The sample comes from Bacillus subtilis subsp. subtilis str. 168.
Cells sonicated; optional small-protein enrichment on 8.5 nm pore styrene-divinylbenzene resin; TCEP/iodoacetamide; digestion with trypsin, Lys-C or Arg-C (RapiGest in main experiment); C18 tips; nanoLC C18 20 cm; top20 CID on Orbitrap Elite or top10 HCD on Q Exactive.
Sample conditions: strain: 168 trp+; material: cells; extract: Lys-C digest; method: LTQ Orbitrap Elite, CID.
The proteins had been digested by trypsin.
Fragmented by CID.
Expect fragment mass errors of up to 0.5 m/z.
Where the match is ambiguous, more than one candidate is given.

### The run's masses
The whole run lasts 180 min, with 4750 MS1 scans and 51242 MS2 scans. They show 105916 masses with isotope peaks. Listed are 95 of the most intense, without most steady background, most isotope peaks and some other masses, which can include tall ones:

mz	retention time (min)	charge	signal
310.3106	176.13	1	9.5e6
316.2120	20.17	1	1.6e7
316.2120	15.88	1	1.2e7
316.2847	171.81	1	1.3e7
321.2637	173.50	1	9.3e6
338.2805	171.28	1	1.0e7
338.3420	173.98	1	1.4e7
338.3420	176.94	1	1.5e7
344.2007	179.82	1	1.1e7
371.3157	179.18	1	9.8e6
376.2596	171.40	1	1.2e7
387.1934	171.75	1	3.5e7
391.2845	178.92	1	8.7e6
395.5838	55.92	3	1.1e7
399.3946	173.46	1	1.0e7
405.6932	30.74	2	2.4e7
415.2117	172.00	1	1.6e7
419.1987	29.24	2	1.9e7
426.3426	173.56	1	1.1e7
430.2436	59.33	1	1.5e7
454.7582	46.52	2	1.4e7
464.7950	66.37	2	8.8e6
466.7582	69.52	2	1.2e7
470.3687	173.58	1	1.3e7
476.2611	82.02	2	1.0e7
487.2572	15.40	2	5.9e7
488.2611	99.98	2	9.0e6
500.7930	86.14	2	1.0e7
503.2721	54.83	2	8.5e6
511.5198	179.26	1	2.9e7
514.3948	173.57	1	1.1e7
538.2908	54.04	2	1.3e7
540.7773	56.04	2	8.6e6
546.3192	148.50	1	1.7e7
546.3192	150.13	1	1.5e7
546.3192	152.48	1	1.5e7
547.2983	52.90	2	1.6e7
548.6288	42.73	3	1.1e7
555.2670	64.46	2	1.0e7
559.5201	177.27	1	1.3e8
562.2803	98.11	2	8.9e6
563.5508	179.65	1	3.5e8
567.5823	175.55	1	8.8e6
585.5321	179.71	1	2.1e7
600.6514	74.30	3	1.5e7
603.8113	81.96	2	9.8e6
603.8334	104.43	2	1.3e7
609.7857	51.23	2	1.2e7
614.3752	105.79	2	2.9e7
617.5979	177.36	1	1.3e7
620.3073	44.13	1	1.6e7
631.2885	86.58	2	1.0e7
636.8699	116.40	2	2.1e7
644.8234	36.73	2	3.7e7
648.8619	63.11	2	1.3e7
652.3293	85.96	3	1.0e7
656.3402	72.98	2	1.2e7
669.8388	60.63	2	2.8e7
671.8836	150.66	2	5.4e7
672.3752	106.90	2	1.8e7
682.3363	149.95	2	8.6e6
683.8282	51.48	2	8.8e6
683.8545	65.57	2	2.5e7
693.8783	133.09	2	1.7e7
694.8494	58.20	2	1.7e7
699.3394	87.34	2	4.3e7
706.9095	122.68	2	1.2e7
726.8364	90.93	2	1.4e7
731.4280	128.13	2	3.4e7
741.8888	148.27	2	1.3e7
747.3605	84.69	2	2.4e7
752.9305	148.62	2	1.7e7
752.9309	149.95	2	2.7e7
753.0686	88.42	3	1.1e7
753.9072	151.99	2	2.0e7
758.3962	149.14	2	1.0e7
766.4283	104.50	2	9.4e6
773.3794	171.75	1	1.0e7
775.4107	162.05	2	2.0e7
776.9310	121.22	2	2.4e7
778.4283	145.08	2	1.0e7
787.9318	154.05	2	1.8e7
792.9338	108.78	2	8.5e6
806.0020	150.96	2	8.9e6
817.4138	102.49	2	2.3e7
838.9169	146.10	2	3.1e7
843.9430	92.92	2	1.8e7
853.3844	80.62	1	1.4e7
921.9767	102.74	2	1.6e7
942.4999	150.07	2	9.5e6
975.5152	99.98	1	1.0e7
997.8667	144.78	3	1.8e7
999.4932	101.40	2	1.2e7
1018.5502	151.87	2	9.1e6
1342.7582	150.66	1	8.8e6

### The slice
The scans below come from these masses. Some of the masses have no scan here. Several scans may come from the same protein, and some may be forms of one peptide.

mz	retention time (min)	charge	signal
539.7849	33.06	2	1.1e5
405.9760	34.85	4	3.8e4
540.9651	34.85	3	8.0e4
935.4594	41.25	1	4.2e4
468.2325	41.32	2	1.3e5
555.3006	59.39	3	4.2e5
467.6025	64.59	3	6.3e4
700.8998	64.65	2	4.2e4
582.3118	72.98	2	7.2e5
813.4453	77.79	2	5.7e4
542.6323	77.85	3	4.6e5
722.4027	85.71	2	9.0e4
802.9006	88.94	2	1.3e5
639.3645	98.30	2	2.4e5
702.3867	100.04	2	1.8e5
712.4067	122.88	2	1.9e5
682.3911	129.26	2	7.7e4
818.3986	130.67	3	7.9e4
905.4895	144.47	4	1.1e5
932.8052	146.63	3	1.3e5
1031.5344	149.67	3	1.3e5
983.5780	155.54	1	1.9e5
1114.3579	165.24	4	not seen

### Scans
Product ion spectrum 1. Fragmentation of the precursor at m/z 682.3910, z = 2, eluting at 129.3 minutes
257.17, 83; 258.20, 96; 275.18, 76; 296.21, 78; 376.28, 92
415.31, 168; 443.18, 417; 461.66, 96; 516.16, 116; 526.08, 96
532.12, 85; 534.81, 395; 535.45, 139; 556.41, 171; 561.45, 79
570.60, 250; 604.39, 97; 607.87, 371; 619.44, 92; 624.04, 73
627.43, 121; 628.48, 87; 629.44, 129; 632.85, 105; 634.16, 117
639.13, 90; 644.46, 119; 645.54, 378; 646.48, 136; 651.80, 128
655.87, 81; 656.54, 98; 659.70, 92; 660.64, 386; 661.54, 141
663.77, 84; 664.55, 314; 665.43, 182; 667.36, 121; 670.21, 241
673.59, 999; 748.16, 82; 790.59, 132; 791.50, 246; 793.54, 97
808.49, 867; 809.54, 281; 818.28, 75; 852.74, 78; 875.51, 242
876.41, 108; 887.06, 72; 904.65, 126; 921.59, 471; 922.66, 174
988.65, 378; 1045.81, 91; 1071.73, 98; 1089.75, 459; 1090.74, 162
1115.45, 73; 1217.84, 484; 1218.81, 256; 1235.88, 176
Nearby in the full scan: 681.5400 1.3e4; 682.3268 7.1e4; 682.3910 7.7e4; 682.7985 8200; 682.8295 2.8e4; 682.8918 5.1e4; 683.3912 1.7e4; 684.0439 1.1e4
Match: (-17.03)-QLAFLYRLTQK
Estimated confidence: 99%
Peak assignments: 257.17 = y2-H2O, 258.20 = y2-NH3, 275.18 = y2, 296.21 = b3, 376.28 = y3, 415.31 = a4, 443.18 = b4, 461.66 = y7^2, 534.81 = y8^2, 556.41 = b5, 561.45 = y9-H2O^2, 570.60 = y9^2, 645.54 = y5, 646.48 = y5 13C, 673.59 = precursor-H2O^2, 790.59 = y6-H2O, 791.50 = y6-NH3, 808.49 = y6, 809.54 = y6 13C, 875.51 = b7, 876.41 = b7 13C, 904.65 = y7-NH3, 921.59 = y7, 922.66 = y7 13C, 988.65 = b8, 1071.73 = b9-H2O, 1089.75 = b9, 1090.74 = b9 13C, 1217.84 = b10, 1218.81 = b10 13C, 1235.88 = y10-NH3

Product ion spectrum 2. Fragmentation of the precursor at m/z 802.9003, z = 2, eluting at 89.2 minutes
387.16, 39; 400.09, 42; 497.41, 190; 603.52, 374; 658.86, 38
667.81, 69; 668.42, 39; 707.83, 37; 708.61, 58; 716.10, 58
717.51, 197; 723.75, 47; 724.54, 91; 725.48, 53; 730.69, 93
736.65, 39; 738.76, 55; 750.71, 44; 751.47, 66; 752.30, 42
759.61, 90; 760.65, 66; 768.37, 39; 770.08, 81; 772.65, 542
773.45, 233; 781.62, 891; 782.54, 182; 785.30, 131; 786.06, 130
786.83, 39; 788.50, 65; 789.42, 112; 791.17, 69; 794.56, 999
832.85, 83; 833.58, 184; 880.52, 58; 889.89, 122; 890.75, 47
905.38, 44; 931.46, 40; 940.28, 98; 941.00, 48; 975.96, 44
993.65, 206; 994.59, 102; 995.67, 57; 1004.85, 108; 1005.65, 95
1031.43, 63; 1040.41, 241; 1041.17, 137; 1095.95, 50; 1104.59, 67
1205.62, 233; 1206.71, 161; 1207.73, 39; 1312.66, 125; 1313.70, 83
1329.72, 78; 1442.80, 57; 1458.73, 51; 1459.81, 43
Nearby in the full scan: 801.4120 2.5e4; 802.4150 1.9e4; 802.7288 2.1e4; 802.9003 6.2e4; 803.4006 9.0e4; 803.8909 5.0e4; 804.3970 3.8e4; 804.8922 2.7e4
Match: (+43.01)-QVEPDLRTFAEEK
Estimated confidence: 85%
Peak assignments: 387.16 = y3-H2O, 497.41 = b4, 603.52 = y10^2, 717.51 = y12^2, 724.54 = y6, 880.52 = y7, 993.65 = y8, 994.59 = y8 13C, 1205.62 = y10, 1206.71 = y10 13C, 1312.66 = b11-NH3, 1313.70 = b11-NH3 13C, 1329.72 = b11, 1458.73 = b12, 1459.81 = b12 13C

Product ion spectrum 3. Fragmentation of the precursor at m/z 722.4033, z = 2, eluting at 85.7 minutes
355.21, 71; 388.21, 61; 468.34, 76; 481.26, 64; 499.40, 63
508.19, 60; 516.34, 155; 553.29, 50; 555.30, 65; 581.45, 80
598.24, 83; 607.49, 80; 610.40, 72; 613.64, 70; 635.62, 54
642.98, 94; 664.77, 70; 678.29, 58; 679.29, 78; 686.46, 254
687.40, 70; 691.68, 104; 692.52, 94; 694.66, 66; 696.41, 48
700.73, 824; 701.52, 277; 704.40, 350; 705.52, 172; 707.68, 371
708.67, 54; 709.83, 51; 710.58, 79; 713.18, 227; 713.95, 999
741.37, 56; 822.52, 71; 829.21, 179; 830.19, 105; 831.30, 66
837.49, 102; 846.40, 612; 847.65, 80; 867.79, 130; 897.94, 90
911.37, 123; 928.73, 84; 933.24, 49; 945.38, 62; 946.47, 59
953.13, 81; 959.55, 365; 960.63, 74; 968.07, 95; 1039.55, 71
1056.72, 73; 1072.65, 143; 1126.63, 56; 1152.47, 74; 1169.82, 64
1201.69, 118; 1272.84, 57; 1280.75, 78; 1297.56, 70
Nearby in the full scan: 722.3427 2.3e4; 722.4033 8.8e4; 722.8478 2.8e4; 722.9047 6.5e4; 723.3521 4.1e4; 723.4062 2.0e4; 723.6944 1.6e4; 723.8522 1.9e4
Match: (+43.01)-KAELLC(+57.02)GIQLQK
Estimated confidence: 50%
Could also be: K(+43.01)AELLC(+57.02)GIQLQK (40%)
Positional isomers that this scan does not fully resolve.
Peak assignments (first sequence): 355.21 = b3-NH3, 388.21 = y3, 468.34 = b4-NH3, 499.40 = y4-NH3, 516.34 = y4, 581.45 = b5-NH3, 598.24 = b5, 686.46 = y6, 687.40 = y6 13C, 713.18 = precursor-H2O^2, 741.37 = b6-NH3, 846.40 = y7, 959.55 = y8, 960.63 = y8 13C, 1039.55 = b9-NH3, 1056.72 = b9, 1072.65 = y9, 1201.69 = y10, 1272.84 = y11, 1280.75 = b11-NH3

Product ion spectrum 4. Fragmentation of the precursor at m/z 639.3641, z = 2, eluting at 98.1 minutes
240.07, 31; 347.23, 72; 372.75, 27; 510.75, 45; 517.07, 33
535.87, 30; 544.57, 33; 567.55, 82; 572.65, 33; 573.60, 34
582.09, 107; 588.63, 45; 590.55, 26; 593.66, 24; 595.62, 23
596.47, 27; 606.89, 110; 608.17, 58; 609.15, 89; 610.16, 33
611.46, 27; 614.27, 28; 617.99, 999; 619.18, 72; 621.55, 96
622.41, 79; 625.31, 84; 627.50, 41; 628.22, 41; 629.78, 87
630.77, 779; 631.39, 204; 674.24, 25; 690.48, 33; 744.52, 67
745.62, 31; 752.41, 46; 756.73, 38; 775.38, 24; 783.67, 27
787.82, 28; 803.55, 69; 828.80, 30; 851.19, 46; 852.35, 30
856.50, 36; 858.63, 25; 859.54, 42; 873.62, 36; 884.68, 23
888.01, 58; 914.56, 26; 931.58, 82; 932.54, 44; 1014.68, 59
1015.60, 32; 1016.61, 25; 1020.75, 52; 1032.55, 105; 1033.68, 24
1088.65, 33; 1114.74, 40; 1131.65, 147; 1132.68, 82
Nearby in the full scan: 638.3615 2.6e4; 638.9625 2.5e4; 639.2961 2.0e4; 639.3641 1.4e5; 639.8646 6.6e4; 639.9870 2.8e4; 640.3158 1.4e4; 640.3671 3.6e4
Match: (+43.01)-TLFERLQTVK
Estimated confidence: 90%
Peak assignments: 347.23 = y3, 372.75 = y6^2, 567.55 = y9^2, 630.77 = precursor-H2O^2, 690.48 = b5, 744.52 = y6, 745.62 = y6 13C, 803.55 = b6, 856.50 = y7-NH3, 873.62 = y7, 914.56 = b7-NH3, 931.58 = b7, 932.54 = b7 13C, 1020.75 = y8, 1032.55 = b8, 1033.68 = b8 13C, 1131.65 = b9, 1132.68 = b9 13C

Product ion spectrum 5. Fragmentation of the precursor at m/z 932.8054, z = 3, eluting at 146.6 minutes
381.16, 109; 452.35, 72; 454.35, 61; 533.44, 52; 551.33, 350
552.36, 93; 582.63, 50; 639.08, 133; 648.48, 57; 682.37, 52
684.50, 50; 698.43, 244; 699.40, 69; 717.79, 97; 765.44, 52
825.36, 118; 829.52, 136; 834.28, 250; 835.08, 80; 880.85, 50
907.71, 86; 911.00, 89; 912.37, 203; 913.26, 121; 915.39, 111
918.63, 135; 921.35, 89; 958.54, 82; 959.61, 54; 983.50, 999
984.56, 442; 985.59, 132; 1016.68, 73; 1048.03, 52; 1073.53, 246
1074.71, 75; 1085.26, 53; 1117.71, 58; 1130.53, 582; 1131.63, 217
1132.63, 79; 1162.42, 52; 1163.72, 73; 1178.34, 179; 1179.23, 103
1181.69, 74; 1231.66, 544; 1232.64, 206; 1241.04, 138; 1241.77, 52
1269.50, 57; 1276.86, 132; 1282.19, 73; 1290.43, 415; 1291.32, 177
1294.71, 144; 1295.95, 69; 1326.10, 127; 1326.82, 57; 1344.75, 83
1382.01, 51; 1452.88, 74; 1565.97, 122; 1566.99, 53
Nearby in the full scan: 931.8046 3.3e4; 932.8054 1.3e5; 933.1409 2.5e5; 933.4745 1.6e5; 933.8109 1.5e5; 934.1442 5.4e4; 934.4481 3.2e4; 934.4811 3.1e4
Match: (+43.01)-LTALGEHFAPTLSALTGDEMFPHVAK
Estimated confidence: 75%
Peak assignments: 454.35 = y4, 551.33 = y5, 552.36 = y5 13C, 682.37 = b13-H2O^2, 698.43 = y6, 765.44 = b7, 829.52 = y7, 834.28 = b16^2, 880.85 = y25^3, 907.71 = y17^2, 911.00 = b18-H2O^2, 912.37 = b8, 913.26 = b8 13C, 958.54 = y8, 959.61 = y8 13C, 983.50 = b9, 1016.68 = y19^2, 1073.53 = y9, 1074.71 = y9 13C, 1085.26 = y20^2, 1130.53 = y10, 1131.63 = y10 13C, 1178.34 = y22^2, 1181.69 = b11, 1231.66 = y11, 1232.64 = y11 13C, 1241.04 = b23^2, 1290.43 = b24^2, 1294.71 = b12, 1326.10 = b25^2, 1344.75 = y12, 1452.88 = b14, 1565.97 = b15, 1566.99 = b15 13C

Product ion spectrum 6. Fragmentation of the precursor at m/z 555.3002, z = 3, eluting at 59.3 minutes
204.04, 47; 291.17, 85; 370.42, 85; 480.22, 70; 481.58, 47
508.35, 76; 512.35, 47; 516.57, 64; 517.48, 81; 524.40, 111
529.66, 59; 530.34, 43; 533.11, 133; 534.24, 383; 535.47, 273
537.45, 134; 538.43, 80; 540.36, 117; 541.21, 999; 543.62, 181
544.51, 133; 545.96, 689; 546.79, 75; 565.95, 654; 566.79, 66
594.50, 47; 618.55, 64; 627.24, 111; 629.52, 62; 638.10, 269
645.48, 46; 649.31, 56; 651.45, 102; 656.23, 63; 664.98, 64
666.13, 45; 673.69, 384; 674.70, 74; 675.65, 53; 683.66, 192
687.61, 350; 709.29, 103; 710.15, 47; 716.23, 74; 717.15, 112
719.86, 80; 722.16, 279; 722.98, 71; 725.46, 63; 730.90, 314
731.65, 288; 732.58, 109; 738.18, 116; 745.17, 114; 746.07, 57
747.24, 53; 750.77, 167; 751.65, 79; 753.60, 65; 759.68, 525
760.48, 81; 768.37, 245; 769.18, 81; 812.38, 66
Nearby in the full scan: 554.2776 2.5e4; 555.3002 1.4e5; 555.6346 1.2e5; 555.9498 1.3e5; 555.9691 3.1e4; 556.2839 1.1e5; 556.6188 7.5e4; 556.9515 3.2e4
Match: (+43.01)-VRIGNRIYDGSVSGK
Estimated confidence: 75%
Peak assignments: 204.04 = y2, 291.17 = y3, 370.42 = b6^2, 534.24 = y6, 541.21 = y10^2, 565.95 = b9^2, 594.50 = b10^2, 627.24 = y12^2, 638.10 = b11^2, 649.31 = y7, 683.66 = y13^2, 687.61 = b12^2, 730.90 = b13^2, 759.68 = b14^2, 812.38 = y8

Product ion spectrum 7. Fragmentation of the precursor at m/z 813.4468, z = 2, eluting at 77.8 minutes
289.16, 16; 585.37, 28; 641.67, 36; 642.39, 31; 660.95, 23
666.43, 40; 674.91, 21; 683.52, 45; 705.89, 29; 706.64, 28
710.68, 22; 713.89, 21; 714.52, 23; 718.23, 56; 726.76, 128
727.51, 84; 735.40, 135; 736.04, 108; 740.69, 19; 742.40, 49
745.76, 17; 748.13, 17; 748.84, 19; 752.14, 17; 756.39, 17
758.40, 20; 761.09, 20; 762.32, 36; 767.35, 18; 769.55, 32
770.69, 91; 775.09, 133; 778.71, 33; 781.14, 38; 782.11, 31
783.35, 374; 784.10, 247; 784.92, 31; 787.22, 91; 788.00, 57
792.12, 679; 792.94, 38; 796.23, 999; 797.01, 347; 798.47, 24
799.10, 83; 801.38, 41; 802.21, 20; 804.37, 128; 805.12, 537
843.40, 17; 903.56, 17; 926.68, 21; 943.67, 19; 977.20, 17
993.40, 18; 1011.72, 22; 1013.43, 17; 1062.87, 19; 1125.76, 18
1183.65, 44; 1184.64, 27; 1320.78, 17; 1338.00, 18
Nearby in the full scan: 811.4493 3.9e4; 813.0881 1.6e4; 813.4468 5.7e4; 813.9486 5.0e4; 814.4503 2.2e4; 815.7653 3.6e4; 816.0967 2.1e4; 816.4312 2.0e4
Match: (+43.01)-LQRIERQLAGENR
Estimated confidence: 40%
Peak assignments: 289.16 = y2, 642.39 = y6-NH3, 666.43 = b5-NH3, 683.52 = b5, 726.76 = b12^2 or y12-H2O^2, 735.40 = y12^2, 769.55 = y7-H2O, 787.22 = y7, 804.37 = precursor-H2O^2

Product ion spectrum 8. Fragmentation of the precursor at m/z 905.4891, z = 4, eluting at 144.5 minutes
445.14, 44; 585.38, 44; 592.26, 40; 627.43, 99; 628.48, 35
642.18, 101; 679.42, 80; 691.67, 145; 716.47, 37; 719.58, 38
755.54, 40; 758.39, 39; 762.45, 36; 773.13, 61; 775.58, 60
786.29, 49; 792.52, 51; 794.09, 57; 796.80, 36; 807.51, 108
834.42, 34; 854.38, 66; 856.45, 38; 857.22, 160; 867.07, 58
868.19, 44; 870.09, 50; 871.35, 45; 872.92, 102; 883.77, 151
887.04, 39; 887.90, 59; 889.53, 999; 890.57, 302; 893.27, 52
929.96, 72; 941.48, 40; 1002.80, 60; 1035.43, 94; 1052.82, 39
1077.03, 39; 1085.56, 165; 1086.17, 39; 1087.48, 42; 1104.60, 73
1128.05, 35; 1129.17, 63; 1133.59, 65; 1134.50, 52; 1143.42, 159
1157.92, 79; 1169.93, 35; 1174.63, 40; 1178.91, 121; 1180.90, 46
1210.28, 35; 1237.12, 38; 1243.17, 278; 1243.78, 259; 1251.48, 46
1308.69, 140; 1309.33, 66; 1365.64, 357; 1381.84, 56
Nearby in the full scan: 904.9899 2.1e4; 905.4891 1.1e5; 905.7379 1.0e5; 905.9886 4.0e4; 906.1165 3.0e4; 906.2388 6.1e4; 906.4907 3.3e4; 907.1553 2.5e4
Match: LANVARQTEDAIVYSVKPLTDAEMLPLSQVFAK selected as M+1
Estimated confidence: 99%
Peak assignments: 592.26 = y5, 642.18 = b12^2, 679.42 = y6, 691.67 = b13^2, 792.52 = y7, 807.51 = b15-H2O^2, 854.38 = b8, 857.22 = b16-H2O^2, 872.92 = b24^3, 889.53 = y8, 890.57 = y8 13C, 929.96 = b17^2, 1035.43 = b19^2, 1085.56 = b20^2 or b30^3, 1133.59 = y10, 1134.50 = y10 13C, 1143.42 = b21^2, 1178.91 = b22^2, 1243.17 = b23^2, 1308.69 = b24^2, 1365.64 = b25^2, 1381.84 = b13

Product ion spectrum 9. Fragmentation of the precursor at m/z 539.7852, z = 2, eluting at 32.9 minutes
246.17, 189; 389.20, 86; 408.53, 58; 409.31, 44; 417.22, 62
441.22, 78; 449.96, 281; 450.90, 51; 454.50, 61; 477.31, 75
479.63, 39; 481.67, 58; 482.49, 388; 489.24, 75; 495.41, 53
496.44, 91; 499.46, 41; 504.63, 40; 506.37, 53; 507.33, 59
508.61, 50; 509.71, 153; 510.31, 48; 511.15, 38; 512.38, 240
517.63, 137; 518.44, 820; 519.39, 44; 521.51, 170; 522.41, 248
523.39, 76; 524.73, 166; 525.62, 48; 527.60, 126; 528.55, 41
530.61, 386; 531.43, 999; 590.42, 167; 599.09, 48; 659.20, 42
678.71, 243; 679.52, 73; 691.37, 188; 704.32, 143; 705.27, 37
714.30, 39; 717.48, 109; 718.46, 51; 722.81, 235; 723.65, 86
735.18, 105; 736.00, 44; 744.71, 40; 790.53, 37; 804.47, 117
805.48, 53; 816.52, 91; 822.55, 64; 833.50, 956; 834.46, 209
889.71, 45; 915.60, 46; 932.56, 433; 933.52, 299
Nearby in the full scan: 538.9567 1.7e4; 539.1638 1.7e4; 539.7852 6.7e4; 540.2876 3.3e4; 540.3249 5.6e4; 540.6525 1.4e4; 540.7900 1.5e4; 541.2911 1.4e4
Match: (+43.01)-GRGYINEVK
Estimated confidence: 45%
Peak assignments: 246.17 = y2, 477.31 = b4, 530.61 = precursor-H2O^2, 590.42 = b5, 704.32 = b6, 705.27 = b6 13C, 804.47 = y7-H2O, 816.52 = b7-NH3, 822.55 = y7, 833.50 = b7, 834.46 = b7 13C, 915.60 = b8-NH3, 932.56 = b8, 933.52 = b8 13C

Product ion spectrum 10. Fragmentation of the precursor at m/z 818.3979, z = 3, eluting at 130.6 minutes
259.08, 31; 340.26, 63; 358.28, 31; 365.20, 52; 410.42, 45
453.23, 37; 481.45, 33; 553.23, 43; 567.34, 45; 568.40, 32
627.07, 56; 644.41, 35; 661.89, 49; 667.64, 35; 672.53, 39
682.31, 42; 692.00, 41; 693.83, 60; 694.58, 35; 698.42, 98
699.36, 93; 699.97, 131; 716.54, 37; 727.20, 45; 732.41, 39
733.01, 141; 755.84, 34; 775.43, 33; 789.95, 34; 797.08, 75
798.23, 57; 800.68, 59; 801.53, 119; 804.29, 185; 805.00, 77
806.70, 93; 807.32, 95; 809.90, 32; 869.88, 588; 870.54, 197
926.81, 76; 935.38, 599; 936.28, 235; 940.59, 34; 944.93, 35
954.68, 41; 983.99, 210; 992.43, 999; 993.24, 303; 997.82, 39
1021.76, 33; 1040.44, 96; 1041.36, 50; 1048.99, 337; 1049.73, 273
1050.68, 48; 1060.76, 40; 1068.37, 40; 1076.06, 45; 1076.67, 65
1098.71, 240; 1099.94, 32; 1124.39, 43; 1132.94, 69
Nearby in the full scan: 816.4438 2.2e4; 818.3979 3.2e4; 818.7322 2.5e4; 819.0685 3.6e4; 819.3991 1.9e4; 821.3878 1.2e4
Match: EEVLNMNNQEFLQRIDDAFK
Estimated confidence: 90%
Peak assignments: 259.08 = b2, 358.28 = b3, 365.20 = y3, 453.23 = b4-H2O, 567.34 = b5-H2O, 627.07 = y10^2, 698.42 = b6-H2O, 869.88 = y14^2, 935.38 = y15^2, 992.43 = y8, 993.24 = y8 13C, 1048.99 = y17^2

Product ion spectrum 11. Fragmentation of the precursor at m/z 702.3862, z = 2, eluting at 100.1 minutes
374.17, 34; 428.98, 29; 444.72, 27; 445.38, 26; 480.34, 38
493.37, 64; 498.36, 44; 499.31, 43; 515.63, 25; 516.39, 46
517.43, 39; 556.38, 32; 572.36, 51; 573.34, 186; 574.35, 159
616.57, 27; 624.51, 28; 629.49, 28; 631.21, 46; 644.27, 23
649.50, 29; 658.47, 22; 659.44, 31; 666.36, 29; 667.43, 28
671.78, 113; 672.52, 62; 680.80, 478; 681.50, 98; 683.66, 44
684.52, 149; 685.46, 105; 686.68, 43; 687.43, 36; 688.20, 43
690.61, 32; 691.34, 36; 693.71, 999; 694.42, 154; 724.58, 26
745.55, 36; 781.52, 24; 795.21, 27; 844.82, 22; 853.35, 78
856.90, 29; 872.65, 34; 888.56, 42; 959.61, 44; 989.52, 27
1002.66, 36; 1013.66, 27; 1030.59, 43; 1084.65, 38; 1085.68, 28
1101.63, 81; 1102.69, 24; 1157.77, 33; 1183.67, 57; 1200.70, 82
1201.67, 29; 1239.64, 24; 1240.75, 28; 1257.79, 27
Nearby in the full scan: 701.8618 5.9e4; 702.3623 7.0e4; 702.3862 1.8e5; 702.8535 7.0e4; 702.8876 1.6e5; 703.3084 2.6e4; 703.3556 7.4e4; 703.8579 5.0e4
Match: (+43.01)-VFEERAIAAAVGK
Estimated confidence: 90%
Peak assignments: 445.38 = y5, 493.37 = y10^2, 498.36 = y6-H2O, 516.39 = y6, 629.49 = y7, 687.43 = b5-NH3, 693.71 = precursor-H2O^2, 888.56 = b7, 959.61 = b8, 1030.59 = b9, 1084.65 = b10-NH3, 1085.68 = b10-NH3 13C, 1101.63 = b10, 1102.69 = b10 13C, 1183.67 = b11-NH3, 1200.70 = b11, 1201.67 = b11 13C, 1239.64 = b12-H2O, 1240.75 = b12-NH3, 1257.79 = b12

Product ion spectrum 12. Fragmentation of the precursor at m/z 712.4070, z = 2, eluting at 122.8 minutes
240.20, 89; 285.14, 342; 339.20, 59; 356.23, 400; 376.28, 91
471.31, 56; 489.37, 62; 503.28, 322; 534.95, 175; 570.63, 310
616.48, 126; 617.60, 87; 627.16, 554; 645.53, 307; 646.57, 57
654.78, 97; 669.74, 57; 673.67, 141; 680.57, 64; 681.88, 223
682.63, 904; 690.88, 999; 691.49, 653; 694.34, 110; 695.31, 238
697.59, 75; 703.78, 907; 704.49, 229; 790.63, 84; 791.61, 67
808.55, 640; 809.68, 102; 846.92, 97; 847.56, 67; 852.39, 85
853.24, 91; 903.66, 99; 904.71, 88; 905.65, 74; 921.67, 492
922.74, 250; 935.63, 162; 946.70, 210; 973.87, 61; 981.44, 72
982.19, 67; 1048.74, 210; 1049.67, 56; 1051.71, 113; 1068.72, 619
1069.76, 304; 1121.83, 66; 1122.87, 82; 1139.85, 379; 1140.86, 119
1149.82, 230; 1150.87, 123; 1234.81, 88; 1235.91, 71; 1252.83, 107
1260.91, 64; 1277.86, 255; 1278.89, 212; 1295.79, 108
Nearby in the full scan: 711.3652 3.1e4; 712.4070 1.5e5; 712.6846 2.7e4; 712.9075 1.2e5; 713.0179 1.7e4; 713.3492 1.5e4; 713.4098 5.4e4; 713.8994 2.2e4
Relative to scan 1, this peptide measures about 60.03 Da heavier. Recurring here: that scan's y3, y5, y6, y7, y8^2 and y9^2. Moved by the same mass: that scan's b3 to 356.23, b4 to 503.28, b5 to 616.48, b7 to 935.63, b8 to 1048.74.
Match: (+43.01)-QLAFLYRLTQK
Estimated confidence: 90%
Peak assignments: 285.14 = b2, 339.20 = b3-NH3, 356.23 = b3, 376.28 = y3, 471.31 = y4-H2O, 489.37 = y4, 503.28 = b4, 534.95 = y8^2, 570.63 = y9^2, 616.48 = b5, 627.16 = y10^2, 645.53 = y5, 646.57 = y5 13C, 703.78 = precursor-H2O^2, 790.63 = y6-H2O, 808.55 = y6, 809.68 = y6 13C, 903.66 = y7-H2O, 921.67 = y7, 922.74 = y7 13C, 935.63 = b7, 1048.74 = b8, 1049.67 = b8 13C, 1051.71 = y8-NH3, 1068.72 = y8, 1069.76 = y8 13C, 1139.85 = y9, 1140.86 = y9 13C, 1149.82 = b9, 1150.87 = b9 13C, 1234.81 = y10-H2O, 1252.83 = y10, 1260.91 = b10-NH3, 1277.86 = b10, 1278.89 = b10 13C

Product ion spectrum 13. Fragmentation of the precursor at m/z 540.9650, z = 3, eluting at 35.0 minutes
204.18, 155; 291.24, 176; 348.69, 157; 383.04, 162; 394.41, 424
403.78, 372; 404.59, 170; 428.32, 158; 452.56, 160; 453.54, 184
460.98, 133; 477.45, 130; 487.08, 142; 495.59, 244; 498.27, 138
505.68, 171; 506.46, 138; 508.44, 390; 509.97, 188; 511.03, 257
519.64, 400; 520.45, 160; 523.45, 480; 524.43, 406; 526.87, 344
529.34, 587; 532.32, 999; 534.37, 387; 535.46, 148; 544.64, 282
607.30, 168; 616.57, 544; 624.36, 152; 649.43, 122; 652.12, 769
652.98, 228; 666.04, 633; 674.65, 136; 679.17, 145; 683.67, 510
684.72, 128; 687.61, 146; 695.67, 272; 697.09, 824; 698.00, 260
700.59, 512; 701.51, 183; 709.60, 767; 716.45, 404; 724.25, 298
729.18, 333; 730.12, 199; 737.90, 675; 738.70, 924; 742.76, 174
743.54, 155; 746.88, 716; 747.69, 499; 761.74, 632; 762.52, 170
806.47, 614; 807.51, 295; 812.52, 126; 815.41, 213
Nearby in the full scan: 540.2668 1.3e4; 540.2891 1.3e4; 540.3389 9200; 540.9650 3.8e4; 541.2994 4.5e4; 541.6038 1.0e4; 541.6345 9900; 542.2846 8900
Match: VRIGNRIYDGSVSGK
Estimated confidence: 99%
Peak assignments: 204.18 = y2, 291.24 = y3, 348.69 = b6^2, 477.45 = y5, 487.08 = b8^2, 534.37 = y6, 535.46 = y6 13C, 544.64 = b9^2, 616.57 = b11^2, 649.43 = y7, 666.04 = b12^2, 683.67 = y13^2, 709.60 = b13^2, 737.90 = b14^2, 761.74 = y14^2, 812.52 = y8

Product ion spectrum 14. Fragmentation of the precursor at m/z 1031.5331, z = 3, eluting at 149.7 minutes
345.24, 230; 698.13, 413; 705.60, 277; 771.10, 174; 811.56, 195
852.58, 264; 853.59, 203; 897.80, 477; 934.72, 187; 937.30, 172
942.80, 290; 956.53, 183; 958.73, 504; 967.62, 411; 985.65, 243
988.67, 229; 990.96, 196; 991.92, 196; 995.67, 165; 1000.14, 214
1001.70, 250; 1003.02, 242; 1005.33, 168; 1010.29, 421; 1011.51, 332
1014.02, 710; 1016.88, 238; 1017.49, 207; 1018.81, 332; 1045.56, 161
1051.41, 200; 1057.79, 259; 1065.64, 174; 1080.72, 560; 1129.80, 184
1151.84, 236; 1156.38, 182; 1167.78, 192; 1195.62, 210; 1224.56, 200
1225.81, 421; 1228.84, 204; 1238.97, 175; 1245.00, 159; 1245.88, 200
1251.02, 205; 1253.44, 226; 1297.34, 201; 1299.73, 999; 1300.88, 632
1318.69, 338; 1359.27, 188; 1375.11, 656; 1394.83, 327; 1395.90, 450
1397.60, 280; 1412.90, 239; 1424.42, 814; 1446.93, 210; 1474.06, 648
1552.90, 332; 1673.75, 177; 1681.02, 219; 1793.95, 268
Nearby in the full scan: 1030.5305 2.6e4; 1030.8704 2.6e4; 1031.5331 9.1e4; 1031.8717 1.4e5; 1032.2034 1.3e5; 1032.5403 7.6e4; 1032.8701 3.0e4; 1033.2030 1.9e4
Match: (+43.01)-RYASALFDIANESAQLNQVEEELIVVK
Estimated confidence: 70%
Peak assignments: 345.24 = b2-H2O or y3, 698.13 = b12^2, 705.60 = b6, 771.10 = y13^2, 811.56 = y7-H2O, 852.58 = b7, 897.80 = b16^2, 958.73 = y8, 967.62 = b8, 1018.81 = b18^2, 1057.79 = y9, 1080.72 = b9, 1151.84 = b10, 1167.78 = y10-H2O, 1299.73 = y11, 1300.88 = y11 13C, 1375.11 = b24^2, 1394.83 = b12, 1395.90 = y12-NH3, 1412.90 = y12, 1424.42 = b25^2, 1474.06 = b26^2, 1552.90 = b14, 1681.02 = b15 or y15-H2O, 1793.95 = b16

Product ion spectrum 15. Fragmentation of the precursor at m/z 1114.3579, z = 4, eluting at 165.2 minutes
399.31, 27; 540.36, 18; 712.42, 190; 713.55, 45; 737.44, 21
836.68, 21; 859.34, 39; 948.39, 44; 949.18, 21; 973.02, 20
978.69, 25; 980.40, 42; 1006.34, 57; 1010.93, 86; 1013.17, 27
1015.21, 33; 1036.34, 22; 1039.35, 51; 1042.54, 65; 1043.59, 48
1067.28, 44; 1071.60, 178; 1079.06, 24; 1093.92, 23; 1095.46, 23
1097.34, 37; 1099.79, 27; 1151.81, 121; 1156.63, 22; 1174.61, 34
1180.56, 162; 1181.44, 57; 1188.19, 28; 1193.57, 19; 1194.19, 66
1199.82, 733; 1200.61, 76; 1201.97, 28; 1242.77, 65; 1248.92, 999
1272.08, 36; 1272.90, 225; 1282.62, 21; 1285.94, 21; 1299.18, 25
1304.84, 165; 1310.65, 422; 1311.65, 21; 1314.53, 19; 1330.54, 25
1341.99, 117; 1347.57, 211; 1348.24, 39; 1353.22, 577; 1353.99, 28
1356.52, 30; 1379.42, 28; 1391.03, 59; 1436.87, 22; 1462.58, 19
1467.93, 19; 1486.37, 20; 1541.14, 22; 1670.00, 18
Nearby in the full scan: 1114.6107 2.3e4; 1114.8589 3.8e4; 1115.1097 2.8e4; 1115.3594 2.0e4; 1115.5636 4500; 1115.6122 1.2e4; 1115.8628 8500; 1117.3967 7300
Match: (+43.01)-ELIQNAFGSLSQSVLNTIFLLIDRHRAAIVPELTDEFIK
Estimated confidence: 35%
Peak assignments: 399.31 = b3, 712.42 = b6, 713.55 = b6 13C, 859.34 = b7, 1151.81 = y30^3, 1180.56 = y31^3, 1199.82 = y32^3, 1248.92 = y21^2, 1353.22 = y36^3

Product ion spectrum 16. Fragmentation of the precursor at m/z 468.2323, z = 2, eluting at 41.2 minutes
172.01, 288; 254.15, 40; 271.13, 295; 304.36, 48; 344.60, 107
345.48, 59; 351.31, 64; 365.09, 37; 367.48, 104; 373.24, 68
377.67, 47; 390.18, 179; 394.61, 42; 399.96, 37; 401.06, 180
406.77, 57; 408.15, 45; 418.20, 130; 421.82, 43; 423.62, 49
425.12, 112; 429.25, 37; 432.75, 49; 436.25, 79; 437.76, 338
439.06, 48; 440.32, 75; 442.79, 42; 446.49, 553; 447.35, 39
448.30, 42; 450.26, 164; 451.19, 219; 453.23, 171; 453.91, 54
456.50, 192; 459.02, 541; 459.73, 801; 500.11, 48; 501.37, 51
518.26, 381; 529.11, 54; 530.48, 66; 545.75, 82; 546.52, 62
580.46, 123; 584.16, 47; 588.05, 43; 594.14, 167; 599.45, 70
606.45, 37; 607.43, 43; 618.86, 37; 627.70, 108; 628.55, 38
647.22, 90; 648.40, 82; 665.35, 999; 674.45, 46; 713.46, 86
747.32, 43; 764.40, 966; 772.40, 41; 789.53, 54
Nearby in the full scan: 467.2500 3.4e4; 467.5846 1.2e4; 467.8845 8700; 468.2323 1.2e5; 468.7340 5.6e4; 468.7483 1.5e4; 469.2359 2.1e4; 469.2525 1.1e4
Match: (+43.01)-QVFQNEK
Estimated confidence: 85%
Peak assignments: 172.01 = b1, 254.15 = b2-NH3, 271.13 = b2, 373.24 = y3-NH3, 390.18 = y3 or a3, 401.06 = b3-NH3, 418.20 = b3, 459.02 = precursor-H2O^2, 518.26 = y4, 647.22 = y5-H2O, 665.35 = y5, 747.32 = y6-NH3, 764.40 = y6, 772.40 = b6-NH3

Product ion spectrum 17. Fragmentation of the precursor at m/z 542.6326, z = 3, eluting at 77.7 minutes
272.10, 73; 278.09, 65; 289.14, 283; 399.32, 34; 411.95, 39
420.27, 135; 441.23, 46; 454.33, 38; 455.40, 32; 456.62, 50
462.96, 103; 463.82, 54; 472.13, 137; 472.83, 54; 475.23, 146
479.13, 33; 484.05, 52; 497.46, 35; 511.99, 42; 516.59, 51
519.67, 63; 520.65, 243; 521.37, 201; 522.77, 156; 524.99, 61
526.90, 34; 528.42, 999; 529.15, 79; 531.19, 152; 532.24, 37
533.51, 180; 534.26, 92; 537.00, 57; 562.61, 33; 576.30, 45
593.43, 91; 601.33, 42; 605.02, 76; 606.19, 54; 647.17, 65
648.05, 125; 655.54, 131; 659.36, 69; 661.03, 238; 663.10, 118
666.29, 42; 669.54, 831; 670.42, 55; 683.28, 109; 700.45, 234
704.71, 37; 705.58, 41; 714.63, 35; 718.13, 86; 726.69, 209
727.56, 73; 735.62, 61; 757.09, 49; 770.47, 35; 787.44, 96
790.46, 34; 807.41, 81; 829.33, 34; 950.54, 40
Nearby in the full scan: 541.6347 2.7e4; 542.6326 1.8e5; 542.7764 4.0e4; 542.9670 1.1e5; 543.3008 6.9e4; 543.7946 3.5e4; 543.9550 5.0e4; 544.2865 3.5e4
Match: (+43.01)-LQRIERQLAGENR
Estimated confidence: 85%
Peak assignments: 289.14 = y2, 420.27 = b6^2, 441.23 = b3, 472.13 = y8^2, 475.23 = y4, 576.30 = b9^2, 593.43 = y10^2, 605.02 = b10^2, 659.36 = y6, 669.54 = b11^2, 683.28 = b5, 726.69 = b12^2 or y12-H2O^2, 735.62 = y12^2, 787.44 = y7

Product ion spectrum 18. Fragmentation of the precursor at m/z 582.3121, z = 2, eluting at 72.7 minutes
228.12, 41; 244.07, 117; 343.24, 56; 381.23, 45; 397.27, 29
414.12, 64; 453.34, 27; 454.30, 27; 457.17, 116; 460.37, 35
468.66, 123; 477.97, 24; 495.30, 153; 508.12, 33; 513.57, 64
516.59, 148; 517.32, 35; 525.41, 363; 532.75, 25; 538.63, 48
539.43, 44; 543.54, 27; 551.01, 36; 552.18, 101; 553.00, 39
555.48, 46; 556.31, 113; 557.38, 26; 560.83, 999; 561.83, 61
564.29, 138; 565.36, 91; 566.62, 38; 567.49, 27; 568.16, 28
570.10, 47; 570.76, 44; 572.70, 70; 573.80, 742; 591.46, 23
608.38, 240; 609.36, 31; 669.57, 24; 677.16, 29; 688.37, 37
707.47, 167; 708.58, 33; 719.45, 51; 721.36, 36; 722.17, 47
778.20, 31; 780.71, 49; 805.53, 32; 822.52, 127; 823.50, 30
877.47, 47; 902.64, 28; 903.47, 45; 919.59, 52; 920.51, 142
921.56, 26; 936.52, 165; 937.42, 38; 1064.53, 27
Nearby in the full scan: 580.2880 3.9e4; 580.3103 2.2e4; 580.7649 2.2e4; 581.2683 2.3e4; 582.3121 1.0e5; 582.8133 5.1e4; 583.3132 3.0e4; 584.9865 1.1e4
Match: (+43.01)-ALNDVLNHPK
Estimated confidence: 75%
Peak assignments: 228.12 = b2, 244.07 = y2, 381.23 = y3, 457.17 = b4, 468.66 = y8^2, 495.30 = y4, 516.59 = y9-H2O^2, 525.41 = y9^2, 556.31 = b5, 557.38 = b5 13C, 573.80 = precursor-H2O^2, 608.38 = y5, 609.36 = y5 13C, 707.47 = y6, 708.58 = y6 13C, 805.53 = y7-NH3, 822.52 = y7, 823.50 = y7 13C, 903.47 = b8-NH3, 919.59 = y8-NH3, 920.51 = b8, 921.56 = b8 13C, 936.52 = y8, 937.42 = y8 13C

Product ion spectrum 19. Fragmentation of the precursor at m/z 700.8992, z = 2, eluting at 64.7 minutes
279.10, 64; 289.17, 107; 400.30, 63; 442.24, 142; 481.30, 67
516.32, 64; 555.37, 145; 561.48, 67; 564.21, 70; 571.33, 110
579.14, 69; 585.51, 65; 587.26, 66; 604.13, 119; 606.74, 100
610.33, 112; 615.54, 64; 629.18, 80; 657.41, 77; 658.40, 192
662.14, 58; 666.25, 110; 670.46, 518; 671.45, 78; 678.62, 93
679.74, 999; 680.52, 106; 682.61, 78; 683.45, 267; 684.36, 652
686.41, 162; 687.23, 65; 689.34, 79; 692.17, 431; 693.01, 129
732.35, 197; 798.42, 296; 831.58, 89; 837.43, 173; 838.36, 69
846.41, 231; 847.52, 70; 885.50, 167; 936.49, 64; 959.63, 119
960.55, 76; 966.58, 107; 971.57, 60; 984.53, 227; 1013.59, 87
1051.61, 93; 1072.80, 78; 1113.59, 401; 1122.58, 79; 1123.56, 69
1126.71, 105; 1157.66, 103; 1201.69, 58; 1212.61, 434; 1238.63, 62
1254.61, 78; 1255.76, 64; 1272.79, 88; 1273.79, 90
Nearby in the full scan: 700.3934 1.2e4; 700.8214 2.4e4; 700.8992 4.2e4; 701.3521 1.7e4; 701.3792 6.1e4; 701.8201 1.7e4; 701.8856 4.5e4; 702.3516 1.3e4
Match: KAELLC(+57.02)GIQLQK
Estimated confidence: 99%
Peak assignments: 442.24 = b4, 516.32 = y4, 555.37 = b5, 686.41 = y6, 687.23 = y6 13C, 692.17 = precursor-H2O^2, 846.41 = y7, 847.52 = y7 13C, 885.50 = b8, 959.63 = y8, 960.55 = y8 13C, 1013.59 = b9, 1126.71 = b10, 1201.69 = y10, 1272.79 = y11

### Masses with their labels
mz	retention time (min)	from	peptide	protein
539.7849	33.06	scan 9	(+43.01)-GRGYINEVK (only a guess)	yjjA, if the peptide is right
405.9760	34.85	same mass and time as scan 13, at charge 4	VRIGNRIYDGSVSGK	atpH
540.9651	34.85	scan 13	VRIGNRIYDGSVSGK	atpH
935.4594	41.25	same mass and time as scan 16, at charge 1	(+43.01)-QVFQNEK	atpH
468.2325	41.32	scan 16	(+43.01)-QVFQNEK	atpH
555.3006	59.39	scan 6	(+43.01)-VRIGNRIYDGSVSGK (uncertain)	atpH, if the peptide is right
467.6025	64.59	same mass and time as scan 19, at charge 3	KAELLC(+57.02)GIQLQK	yktB
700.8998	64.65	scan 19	KAELLC(+57.02)GIQLQK	yktB
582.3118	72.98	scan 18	(+43.01)-ALNDVLNHPK (uncertain)	atpH, if the peptide is right
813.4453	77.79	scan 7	(+43.01)-LQRIERQLAGENR (only a guess)	atpH, if the peptide is right
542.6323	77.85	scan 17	(+43.01)-LQRIERQLAGENR	atpH
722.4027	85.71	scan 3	(+43.01)-KAELLC(+57.02)GIQLQK (site uncertain)	yktB
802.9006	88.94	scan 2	(+43.01)-QVEPDLRTFAEEK	yjjA
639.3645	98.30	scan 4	(+43.01)-TLFERLQTVK	yktB
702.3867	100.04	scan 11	(+43.01)-VFEERAIAAAVGK	yjjA
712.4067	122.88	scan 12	(+43.01)-QLAFLYRLTQK	yktB
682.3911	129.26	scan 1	(-17.03)-QLAFLYRLTQK	yktB
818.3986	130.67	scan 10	EEVLNMNNQEFLQRIDDAFK	yktB
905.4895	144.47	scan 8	LANVARQTEDAIVYSVKPLTDAEMLPLSQVFAK selected as M+1	atpH
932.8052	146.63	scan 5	(+43.01)-LTALGEHFAPTLSALTGDEMFPHVAK (uncertain)	yktB, if the peptide is right
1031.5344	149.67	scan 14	(+43.01)-RYASALFDIANESAQLNQVEEELIVVK (uncertain)	atpH, if the peptide is right
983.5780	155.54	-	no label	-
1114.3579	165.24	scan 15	(+43.01)-ELIQNAFGSLSQSVLNTIFLLIDRHRAAIVPELTDEFIK (only a guess)	atpH, if the peptide is right

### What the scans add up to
- Scans 1, 3, 4, 10, 12 and 19: 4 peptides of UPF0637 protein YktB (yktB, Q45498). These scans cover residues 156-208 of its 212 residues. Scan 5 may belong here too.
- Scans 2 and 11: 2 peptides of Uncharacterized protein YjjA (yjjA, O34394). These scans cover residues 47-59 and 221-233 of its 270 residues. Scan 9 may belong here too.
- Scans 8, 13, 16 and 17: 4 peptides of ATP synthase subunit delta (atpH, P37811). These scans cover residues 36-42, 99-131 and 154-181 of its 181 residues. Scans 6, 7, 14, 15 and 18 may belong here too.